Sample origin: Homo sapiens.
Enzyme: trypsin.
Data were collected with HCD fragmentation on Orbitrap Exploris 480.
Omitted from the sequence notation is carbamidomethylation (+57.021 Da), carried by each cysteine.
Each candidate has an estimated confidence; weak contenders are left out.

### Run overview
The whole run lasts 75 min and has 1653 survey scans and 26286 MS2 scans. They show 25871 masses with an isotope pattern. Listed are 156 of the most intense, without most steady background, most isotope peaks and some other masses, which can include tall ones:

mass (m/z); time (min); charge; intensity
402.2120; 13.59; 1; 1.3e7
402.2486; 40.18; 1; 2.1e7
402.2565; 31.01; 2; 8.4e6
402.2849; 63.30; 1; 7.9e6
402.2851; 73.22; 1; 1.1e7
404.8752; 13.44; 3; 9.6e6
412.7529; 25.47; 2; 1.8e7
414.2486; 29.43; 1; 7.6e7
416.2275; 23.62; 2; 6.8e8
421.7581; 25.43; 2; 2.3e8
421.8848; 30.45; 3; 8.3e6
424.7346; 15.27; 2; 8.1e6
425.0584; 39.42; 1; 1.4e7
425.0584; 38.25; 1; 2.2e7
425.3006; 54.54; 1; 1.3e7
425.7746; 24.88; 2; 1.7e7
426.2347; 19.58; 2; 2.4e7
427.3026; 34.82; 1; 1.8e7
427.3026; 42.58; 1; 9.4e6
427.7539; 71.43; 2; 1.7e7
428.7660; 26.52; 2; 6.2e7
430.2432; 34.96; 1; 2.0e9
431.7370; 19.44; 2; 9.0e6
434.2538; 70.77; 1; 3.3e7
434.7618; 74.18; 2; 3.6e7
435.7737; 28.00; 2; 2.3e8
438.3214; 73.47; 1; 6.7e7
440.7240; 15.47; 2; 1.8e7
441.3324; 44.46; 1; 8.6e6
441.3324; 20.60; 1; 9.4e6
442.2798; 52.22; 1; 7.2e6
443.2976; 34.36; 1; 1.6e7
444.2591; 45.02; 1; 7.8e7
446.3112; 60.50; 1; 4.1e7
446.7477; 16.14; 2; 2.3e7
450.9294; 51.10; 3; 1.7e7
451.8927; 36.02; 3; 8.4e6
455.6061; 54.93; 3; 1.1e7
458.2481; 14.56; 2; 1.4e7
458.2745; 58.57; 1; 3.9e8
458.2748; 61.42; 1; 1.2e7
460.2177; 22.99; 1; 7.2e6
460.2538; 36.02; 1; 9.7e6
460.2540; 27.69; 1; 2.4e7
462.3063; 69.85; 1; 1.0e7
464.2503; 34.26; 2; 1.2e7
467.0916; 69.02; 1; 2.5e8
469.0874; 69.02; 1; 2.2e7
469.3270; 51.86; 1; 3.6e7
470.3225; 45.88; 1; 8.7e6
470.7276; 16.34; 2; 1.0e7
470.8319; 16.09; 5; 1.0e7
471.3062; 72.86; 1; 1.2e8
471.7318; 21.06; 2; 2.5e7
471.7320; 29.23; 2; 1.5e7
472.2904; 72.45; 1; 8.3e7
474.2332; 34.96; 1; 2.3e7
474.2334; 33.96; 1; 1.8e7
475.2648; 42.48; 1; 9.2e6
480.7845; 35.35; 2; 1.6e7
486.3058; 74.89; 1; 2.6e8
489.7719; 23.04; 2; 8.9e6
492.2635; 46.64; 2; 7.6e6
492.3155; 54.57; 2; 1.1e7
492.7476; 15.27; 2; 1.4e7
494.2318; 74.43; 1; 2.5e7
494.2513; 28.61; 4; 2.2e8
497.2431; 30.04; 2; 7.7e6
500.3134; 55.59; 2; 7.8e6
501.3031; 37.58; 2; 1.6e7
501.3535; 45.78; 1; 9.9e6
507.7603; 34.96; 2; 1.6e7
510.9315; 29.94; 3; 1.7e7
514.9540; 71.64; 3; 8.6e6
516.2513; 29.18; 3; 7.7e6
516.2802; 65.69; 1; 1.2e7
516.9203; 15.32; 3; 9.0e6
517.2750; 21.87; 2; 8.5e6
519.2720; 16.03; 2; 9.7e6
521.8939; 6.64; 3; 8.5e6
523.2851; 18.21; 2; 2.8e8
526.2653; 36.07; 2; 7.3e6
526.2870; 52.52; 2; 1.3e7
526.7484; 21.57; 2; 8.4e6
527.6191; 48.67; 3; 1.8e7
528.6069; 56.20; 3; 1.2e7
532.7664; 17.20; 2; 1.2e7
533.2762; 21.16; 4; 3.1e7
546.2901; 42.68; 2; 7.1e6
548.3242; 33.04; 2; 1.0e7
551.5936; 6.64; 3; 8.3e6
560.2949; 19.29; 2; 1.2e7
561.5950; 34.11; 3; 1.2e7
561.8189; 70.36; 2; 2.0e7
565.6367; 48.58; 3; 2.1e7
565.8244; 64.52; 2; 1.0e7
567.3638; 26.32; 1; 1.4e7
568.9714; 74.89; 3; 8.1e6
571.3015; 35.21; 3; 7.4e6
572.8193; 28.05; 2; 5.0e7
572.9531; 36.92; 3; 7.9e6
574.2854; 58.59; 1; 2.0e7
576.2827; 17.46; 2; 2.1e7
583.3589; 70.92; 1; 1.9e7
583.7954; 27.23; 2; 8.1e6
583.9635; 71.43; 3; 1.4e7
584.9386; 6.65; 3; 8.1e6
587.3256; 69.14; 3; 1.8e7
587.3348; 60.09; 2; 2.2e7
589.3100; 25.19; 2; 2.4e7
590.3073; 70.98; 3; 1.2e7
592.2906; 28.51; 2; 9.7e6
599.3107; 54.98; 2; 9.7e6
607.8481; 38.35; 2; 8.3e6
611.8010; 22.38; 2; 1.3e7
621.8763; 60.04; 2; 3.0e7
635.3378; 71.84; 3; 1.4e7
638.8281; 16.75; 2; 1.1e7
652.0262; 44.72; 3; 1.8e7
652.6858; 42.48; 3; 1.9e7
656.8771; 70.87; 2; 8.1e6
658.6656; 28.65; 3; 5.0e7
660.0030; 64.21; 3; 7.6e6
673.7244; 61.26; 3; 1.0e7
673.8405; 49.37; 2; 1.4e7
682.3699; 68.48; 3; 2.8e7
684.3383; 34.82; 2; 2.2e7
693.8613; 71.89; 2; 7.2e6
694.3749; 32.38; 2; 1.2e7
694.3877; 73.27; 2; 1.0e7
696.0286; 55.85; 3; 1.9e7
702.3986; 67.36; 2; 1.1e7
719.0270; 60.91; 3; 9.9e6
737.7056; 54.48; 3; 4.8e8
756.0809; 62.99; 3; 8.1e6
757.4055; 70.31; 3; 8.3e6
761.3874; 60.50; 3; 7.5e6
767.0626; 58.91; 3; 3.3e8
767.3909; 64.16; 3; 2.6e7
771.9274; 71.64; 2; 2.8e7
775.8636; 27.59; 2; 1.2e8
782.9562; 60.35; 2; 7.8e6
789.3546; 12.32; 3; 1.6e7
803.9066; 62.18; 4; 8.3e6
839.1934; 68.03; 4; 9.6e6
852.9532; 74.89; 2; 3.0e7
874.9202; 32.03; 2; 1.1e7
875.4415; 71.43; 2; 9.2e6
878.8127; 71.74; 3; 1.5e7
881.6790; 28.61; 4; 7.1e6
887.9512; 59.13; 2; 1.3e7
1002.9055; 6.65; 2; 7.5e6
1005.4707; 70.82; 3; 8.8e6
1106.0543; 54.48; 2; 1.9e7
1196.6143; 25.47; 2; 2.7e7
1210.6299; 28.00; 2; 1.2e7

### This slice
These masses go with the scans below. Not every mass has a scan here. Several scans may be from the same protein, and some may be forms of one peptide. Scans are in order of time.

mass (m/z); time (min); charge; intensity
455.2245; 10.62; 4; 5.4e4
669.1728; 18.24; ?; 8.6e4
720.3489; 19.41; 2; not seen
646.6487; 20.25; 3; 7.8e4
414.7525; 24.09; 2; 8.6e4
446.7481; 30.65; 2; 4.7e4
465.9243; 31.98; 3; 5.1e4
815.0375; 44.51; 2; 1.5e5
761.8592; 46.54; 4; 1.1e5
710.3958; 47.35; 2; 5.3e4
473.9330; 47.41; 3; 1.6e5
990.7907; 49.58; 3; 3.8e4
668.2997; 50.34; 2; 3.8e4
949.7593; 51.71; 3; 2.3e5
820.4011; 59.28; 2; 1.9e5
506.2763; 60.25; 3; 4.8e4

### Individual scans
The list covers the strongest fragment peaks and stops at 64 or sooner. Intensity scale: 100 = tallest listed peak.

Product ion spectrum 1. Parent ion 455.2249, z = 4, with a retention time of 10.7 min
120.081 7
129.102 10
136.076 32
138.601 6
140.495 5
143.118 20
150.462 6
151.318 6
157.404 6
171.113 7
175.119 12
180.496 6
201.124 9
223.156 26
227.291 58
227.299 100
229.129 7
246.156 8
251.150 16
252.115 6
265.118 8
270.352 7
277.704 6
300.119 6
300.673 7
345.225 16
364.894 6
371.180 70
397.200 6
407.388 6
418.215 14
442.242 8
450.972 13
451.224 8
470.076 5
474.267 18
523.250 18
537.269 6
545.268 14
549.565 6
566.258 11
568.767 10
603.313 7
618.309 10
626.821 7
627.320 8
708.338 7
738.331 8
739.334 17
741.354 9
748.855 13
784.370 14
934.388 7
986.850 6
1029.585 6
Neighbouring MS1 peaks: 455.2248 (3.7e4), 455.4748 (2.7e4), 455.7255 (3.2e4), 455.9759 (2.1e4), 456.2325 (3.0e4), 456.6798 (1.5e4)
Identified fragments: [(136.076, "imm(Y)"), (175.119, "y1"), (223.156, "a2"), (229.129, "y2-NH3"), (246.156, "y2"), (251.150, "b2"), (345.225, "y3"), (418.215, "y10+++"), (450.972, "precursor-NH3++++"), (451.224, "precursor-NH3++++ M+1"), (474.267, "y4"), (523.250, "y13+++"), (566.258, "b5"), (603.313, "y5"), (618.309, "y10-NH3++"), (626.821, "y10++"), (627.320, "y10++ M+1"), (748.855, "y12++"), (784.370, "y13++")]
Leading candidate: HIAEDSDRKYEEVAR
Estimated probability: 99%
Competing matches: none
From: Isoform 2 of Tropomyosin beta chain (TPM2, P07951-2) (or a close relative)

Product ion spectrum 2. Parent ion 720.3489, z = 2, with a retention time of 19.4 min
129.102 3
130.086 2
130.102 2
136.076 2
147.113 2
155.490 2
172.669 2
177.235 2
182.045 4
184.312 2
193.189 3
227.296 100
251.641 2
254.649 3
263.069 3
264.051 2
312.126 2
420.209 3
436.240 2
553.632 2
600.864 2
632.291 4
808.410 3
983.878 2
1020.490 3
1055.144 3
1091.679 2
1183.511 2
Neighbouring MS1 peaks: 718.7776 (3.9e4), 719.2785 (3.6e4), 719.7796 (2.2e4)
Identified fragments: [(129.102, "y1-H2O"), (130.086, "y1-NH3"), (136.076, "imm(Y)"), (147.113, "y1"), (420.209, "y4"), (632.291, "y6"), (808.410, "b6"), (1020.490, "b8")]
Leading candidate: YNRFLNPDGSEK
Estimated probability: 90%
Competing matches: none
From: Prostacyclin synthase (PTGIS, Q16647)

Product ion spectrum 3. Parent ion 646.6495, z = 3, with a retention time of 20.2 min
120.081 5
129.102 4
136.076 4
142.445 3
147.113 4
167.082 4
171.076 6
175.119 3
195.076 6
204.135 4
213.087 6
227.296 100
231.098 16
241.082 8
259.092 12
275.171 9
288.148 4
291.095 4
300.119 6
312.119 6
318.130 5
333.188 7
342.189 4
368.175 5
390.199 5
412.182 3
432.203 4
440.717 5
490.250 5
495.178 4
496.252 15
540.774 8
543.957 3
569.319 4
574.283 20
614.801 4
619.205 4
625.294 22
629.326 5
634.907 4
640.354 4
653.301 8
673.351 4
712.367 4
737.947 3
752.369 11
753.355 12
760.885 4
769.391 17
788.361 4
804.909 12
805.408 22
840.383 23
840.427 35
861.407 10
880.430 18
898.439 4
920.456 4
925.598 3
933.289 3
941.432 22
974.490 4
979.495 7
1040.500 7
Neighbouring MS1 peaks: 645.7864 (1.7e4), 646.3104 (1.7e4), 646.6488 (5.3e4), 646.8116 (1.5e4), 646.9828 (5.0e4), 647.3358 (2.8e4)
Identified fragments: [(136.076, "imm(Y)"), (175.119, "y1"), (231.098, "a2"), (241.082, "b2-H2O"), (259.092, "b2"), (312.119, "b3-H2O"), (333.188, "y3"), (342.189, "int ANR"), (368.175, "y6-H2O++"), (412.182, "y7-NH3++"), (440.717, "b8-H2O++"), (490.250, "b9-H2O++"), (496.252, "y4"), (540.774, "b10-H2O++"), (625.294, "y5"), (653.301, "b6-H2O"), (712.367, "y12++"), (752.369, "b7-H2O"), (753.355, "y6"), (769.391, "y13++"), (804.909, "y14++"), (805.408, "y14++ M+1"), (840.383, "y7"), (840.427, "y15++"), (880.430, "b8-H2O"), (898.439, "b8"), (941.432, "y8"), (979.495, "b9-H2O"), (1040.500, "y9")]
Leading candidate: EEAANRVQVTSQEYSAR
Estimated probability: 99%
Competing matches: none
From: Contactin-1 (CNTN1, Q12860)

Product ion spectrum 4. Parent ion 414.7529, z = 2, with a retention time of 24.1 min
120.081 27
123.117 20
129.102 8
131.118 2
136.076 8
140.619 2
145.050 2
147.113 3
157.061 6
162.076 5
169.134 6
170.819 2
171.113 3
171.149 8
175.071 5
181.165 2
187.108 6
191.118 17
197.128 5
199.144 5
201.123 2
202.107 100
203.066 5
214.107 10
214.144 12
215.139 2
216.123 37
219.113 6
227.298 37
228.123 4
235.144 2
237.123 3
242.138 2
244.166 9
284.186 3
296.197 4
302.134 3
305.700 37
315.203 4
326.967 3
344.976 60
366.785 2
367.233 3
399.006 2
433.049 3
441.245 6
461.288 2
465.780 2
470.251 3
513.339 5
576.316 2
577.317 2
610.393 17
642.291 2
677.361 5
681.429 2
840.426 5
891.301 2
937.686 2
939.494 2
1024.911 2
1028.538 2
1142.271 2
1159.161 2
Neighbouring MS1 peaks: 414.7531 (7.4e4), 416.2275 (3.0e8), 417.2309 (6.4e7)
Identified fragments: [(120.081, "imm(F)"), (129.102, "y1-H2O"), (147.113, "y1"), (191.118, "a2"), (219.113, "b2"), (244.166, "y2"), (296.197, "int PVV"), (305.700, "y6++"), (315.203, "y3"), (367.233, "int APVV"), (513.339, "y5"), (610.393, "y6"), (681.429, "y7")]
Leading candidate: FAPVVAPK
Estimated probability: 99%
Competing matches: none
From: Lipoma-preferred partner (LPP, Q93052)

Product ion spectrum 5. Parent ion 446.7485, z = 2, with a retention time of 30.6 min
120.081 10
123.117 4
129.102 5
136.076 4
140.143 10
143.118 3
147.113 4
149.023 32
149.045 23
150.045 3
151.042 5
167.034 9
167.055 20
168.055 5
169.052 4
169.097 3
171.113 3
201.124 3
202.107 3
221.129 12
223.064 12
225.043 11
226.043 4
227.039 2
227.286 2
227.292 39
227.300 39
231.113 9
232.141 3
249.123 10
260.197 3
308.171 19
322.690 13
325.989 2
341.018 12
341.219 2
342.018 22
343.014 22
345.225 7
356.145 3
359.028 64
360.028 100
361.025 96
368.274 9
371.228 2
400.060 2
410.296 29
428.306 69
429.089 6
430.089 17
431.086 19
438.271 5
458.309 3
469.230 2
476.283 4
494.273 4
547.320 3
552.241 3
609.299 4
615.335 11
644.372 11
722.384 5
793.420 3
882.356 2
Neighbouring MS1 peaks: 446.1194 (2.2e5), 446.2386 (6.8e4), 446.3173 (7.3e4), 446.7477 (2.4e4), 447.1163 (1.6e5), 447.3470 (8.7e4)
Identified fragments: [(129.102, "y1-H2O"), (143.118, "a2"), (147.113, "y1"), (171.113, "b2"), (341.219, "b4"), (609.299, "y5"), (722.384, "y6"), (793.420, "y7")]
Leading candidate: VALGNTW[Trp->Kynurenin]K
Estimated probability: 40%
Competing matches: TFPALSTR - 5%; other - 55%
Another sequence also explains some of the peaks.
From: Structural maintenance of chromosomes protein 2 (SMC2, O95347), if the peptide is right

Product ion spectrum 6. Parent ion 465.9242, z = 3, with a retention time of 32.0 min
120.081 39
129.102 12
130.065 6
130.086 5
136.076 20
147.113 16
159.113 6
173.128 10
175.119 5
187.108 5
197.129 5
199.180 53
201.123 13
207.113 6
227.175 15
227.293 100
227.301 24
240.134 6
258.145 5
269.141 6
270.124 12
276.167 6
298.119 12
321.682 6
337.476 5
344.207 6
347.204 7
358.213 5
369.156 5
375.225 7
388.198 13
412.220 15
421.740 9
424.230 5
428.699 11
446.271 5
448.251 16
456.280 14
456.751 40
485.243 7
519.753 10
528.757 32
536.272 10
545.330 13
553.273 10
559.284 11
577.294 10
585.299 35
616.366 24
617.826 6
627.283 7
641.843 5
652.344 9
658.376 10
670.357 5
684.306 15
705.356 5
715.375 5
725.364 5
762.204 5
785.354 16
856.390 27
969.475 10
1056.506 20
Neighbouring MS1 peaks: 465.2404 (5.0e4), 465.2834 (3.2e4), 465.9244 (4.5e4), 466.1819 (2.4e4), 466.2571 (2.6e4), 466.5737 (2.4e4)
Identified fragments: [(175.119, "y1"), (199.180, "a2"), (227.175, "b2"), (428.699, "y6++"), (485.243, "y7++"), (519.753, "y8-H2O++"), (528.757, "y8++"), (585.299, "y9++"), (641.843, "y10++"), (856.390, "y6"), (969.475, "y7"), (1056.506, "y8")]
Leading candidate: LLLSLHWDWGR
Estimated probability: 99%
Competing matches: none
From: Putative uncharacterized protein FLJ26174 (Q6ZPA2)

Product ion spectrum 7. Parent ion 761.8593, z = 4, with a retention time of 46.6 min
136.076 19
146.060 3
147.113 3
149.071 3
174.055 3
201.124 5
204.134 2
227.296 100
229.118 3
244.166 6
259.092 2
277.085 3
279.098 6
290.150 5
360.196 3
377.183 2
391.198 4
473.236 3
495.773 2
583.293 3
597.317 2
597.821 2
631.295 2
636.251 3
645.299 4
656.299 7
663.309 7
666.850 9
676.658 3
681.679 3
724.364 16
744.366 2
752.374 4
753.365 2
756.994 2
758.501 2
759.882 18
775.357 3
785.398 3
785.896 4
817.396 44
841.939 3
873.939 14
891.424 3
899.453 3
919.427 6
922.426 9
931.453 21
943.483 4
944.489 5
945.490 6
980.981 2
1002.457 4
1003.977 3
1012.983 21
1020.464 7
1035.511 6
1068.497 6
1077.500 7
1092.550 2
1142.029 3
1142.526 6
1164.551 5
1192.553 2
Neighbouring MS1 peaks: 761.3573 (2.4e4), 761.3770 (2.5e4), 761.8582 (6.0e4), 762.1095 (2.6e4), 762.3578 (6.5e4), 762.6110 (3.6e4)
Identified fragments: [(136.076, "imm(Y)"), (147.113, "y1"), (201.124, "int VE-CO"), (229.118, "int VE"), (244.166, "y2"), (259.092, "int EE"), (277.085, "int EM[Oxidation]"), (279.098, "int YD"), (290.150, "b2"), (391.198, "b3"), (495.773, "y8++"), (645.299, "b6-H2O"), (663.309, "b6"), (666.850, "y11++"), (724.364, "y12++"), (744.366, "b7-H2O"), (759.882, "y13++"), (785.398, "y14-CH4SO++"), (785.896, "y14-CH4SO++ M+1"), (817.396, "y14++"), (841.939, "y15-CH4SO++"), (873.939, "y15++"), (891.424, "b8"), (899.453, "y16-CH4SO++"), (931.453, "y16++"), (980.981, "y17-CH4SO++"), (1002.457, "b9-H2O"), (1003.977, "y17-H2O++"), (1012.983, "y17++"), (1020.464, "b9"), (1068.497, "y18-H2O++"), (1077.500, "y18++"), (1142.029, "y19++"), (1142.526, "y19++ M+1")]
Leading candidate: VW[Trp->Kynurenin]TSGQVEEYDLDADDINSRVEM[Oxidation]KPK
Estimated probability: 85%
Competing matches: other - 15%
From: Aquaporin-1 (AQP1, P29972)

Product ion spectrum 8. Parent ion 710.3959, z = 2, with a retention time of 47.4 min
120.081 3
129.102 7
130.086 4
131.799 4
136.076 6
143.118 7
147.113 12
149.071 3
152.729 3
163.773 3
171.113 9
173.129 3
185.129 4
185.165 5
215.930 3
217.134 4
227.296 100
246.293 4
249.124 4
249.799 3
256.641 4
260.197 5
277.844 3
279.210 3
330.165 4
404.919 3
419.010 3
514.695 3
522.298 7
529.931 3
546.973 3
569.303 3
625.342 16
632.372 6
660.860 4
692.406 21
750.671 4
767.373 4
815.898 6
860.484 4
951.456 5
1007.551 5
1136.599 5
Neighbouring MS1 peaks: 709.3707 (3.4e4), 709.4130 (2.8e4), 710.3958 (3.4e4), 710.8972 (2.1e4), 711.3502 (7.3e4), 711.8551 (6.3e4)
Identified fragments: [(120.081, "imm(F)"), (129.102, "y1-H2O"), (130.086, "y1-NH3"), (143.118, "a2"), (147.113, "y1"), (171.113, "b2"), (260.197, "y2"), (330.165, "int ESI"), (625.342, "y10++"), (632.372, "y5"), (660.860, "y11++"), (860.484, "y7"), (1007.551, "y8"), (1136.599, "y9")]
Leading candidate: VALEFLDRESIK
Estimated probability: 99%
Competing matches: none
From: Filamin-A (FLNA, P21333) (or a close relative)

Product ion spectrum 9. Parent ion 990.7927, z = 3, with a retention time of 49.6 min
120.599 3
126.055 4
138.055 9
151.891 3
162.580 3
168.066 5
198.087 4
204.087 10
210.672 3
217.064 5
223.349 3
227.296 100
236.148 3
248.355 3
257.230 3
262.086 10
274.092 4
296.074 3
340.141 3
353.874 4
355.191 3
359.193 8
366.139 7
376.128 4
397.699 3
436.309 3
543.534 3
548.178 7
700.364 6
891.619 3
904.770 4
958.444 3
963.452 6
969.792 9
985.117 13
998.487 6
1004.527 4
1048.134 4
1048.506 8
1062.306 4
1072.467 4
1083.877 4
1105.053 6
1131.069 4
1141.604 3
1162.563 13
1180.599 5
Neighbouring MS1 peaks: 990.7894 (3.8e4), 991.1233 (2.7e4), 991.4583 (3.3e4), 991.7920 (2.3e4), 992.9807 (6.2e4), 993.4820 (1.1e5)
Identified fragments: [(198.087, "b2-CH4SO"), (262.086, "b2"), (359.193, "y3"), (376.128, "b3"), (548.178, "b5"), (700.364, "y6"), (985.117, "precursor-NH3+++"), (1048.506, "y19++"), (1105.053, "y20++"), (1162.563, "y21++")]
Leading candidate: M[Oxidation]NNGDVDLTSDRYSM[Oxidation]VGGNLVINNPDK
Estimated probability: 90%
Competing matches: none
From: Contactin-1 (CNTN1, Q12860)

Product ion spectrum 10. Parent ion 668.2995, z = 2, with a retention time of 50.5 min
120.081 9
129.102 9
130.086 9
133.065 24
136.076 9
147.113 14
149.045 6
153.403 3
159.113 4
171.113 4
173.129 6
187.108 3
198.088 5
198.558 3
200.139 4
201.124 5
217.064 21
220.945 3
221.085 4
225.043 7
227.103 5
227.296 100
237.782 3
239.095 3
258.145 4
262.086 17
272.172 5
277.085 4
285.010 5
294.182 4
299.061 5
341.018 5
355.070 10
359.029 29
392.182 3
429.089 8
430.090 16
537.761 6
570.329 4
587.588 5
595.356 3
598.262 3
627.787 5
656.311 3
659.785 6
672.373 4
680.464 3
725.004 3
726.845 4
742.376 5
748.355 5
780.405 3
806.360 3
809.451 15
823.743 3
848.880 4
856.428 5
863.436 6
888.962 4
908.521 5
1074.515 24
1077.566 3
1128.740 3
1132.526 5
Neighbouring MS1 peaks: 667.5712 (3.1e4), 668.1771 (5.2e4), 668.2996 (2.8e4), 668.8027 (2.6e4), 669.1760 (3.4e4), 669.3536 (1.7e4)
Identified fragments: [(120.081, "imm(F)"), (129.102, "y1-H2O"), (130.086, "y1-NH3"), (136.076, "imm(Y)"), (147.113, "y1"), (198.088, "b2-CH4SO"), (262.086, "b2"), (294.182, "y2"), (537.761, "y8++"), (570.329, "y4"), (659.785, "precursor-NH3++"), (1074.515, "y8")]
Leading candidate: M[Oxidation]NPEYDYLFK
Estimated probability: 90%
Competing matches: none
From: Ras-related protein Rab-1A (RAB1A, P62820) (or a close relative)
Likely interfering peptide: LVRPEVDVM[Oxidation]CTAFHDNEETFLK [z=4] - b5 595.356, b7 809.451, b8 908.521, y9 1132.526

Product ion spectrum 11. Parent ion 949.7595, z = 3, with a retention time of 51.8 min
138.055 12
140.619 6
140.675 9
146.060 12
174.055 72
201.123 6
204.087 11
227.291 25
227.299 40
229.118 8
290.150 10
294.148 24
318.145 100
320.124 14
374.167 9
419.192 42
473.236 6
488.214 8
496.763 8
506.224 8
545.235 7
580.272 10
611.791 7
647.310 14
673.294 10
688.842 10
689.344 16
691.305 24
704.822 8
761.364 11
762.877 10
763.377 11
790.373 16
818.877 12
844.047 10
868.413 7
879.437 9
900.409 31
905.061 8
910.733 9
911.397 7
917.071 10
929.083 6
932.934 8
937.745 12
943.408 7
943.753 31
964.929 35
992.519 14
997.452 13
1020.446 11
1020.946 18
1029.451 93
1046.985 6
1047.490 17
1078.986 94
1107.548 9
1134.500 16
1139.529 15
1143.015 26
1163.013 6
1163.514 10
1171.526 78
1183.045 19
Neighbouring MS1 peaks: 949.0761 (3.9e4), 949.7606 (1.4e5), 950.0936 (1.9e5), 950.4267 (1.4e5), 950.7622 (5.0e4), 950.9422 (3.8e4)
Identified fragments: nothing assigned
Leading candidate: unassigned

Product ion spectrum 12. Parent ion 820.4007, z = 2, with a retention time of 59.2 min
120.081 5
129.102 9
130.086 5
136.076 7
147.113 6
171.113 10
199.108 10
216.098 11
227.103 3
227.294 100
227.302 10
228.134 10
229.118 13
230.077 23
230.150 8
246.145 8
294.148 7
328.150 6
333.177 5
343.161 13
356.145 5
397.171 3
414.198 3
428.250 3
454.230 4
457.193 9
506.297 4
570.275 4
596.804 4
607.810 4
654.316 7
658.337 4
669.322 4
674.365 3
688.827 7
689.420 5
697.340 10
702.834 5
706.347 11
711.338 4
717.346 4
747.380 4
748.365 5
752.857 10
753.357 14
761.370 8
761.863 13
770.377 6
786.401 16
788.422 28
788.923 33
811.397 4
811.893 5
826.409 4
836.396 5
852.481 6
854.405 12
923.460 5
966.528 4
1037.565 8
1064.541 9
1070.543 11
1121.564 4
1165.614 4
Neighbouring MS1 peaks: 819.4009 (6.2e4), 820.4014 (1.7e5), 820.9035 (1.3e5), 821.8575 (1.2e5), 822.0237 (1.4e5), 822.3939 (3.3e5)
Identified fragments: [(120.081, "imm(F)"), (171.113, "a2"), (199.108, "b2"), (228.134, "y2-H2O"), (229.118, "y2-NH3"), (246.145, "y2"), (328.150, "b3"), (333.177, "y3"), (356.145, "int PEE"), (454.230, "int PLGAD"), (457.193, "b4"), (570.275, "b5"), (596.804, "b11++"), (654.316, "b12++"), (688.827, "b13-H2O++"), (717.346, "b6"), (752.857, "b14-H2O++"), (753.357, "int PEELFH"), (761.370, "y14-NH3++"), (761.863, "b14++"), (786.401, "y8"), (811.397, "precursor-H2O++"), (811.893, "precursor-NH3++"), (826.409, "a7"), (836.396, "b7-H2O"), (854.405, "b7"), (923.460, "y9"), (1064.541, "b9"), (1121.564, "b10")]
Leading candidate: TPEELFHPLGADSQV
Estimated probability: 99%
Competing matches: none
From: Solute carrier family 2, facilitated glucose transporter member 1 (SLC2A1, P11166)

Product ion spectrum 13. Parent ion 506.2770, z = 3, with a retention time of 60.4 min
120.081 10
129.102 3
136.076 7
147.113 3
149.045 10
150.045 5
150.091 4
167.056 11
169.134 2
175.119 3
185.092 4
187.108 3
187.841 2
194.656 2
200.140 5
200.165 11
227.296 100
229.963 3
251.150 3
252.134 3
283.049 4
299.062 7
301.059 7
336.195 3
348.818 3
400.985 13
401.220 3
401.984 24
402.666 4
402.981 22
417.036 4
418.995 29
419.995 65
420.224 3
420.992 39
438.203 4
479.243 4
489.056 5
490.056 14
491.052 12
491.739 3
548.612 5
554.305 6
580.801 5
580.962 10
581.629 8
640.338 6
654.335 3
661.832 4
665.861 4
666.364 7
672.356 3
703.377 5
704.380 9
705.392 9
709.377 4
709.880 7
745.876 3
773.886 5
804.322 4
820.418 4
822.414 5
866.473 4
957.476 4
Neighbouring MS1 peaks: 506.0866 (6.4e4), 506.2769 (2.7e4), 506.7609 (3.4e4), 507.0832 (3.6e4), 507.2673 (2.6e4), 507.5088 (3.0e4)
Identified fragments: [(120.081, "imm(F)"), (129.102, "y1-H2O"), (147.113, "y1"), (187.108, "b2"), (479.243, "y8++"), (665.861, "y11++"), (705.392, "y6"), (709.377, "y12++"), (820.418, "y7"), (957.476, "y8")]
Leading candidate: VSFLLHDPSNFLK
Estimated probability: 90%
Competing matches: none
From: Transmembrane protein 130 (TMEM130, Q8N3G9)

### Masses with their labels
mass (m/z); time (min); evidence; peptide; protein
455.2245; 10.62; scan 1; HIAEDSDRKYEEVAR; TPM2 (or a close relative)
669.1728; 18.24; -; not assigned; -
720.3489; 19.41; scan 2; YNRFLNPDGSEK; PTGIS
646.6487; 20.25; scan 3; EEAANRVQVTSQEYSAR; CNTN1
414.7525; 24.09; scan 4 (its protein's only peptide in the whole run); FAPVVAPK; LPP (rests on one peptide)
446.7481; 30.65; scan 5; VALGNTW[Trp->Kynurenin]K (only a guess); SMC2, if the peptide is right
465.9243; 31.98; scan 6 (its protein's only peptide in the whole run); LLLSLHWDWGR; Putative uncharacterized protein FLJ26174 (Q6ZPA2) (rests on one peptide)
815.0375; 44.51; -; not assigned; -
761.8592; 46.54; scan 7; VW[Trp->Kynurenin]TSGQVEEYDLDADDINSRVEM[Oxidation]KPK; AQP1
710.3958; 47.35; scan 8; VALEFLDRESIK; FLNA (or a close relative)
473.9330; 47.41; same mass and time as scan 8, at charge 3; VALEFLDRESIK; FLNA (or a close relative)
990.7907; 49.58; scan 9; M[Oxidation]NNGDVDLTSDRYSM[Oxidation]VGGNLVINNPDK; CNTN1
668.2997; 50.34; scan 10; M[Oxidation]NPEYDYLFK; RAB1A (or a close relative)
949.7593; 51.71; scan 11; not assigned; -
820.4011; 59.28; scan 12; TPEELFHPLGADSQV; SLC2A1
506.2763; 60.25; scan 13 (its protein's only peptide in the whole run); VSFLLHDPSNFLK; TMEM130 (rests on one peptide)

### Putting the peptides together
- Scans 3 and 9: 2 peptides of Contactin-1 (CNTN1, Q12860). These scans cover residues 79-105 and 851-867 of its 1018 residues.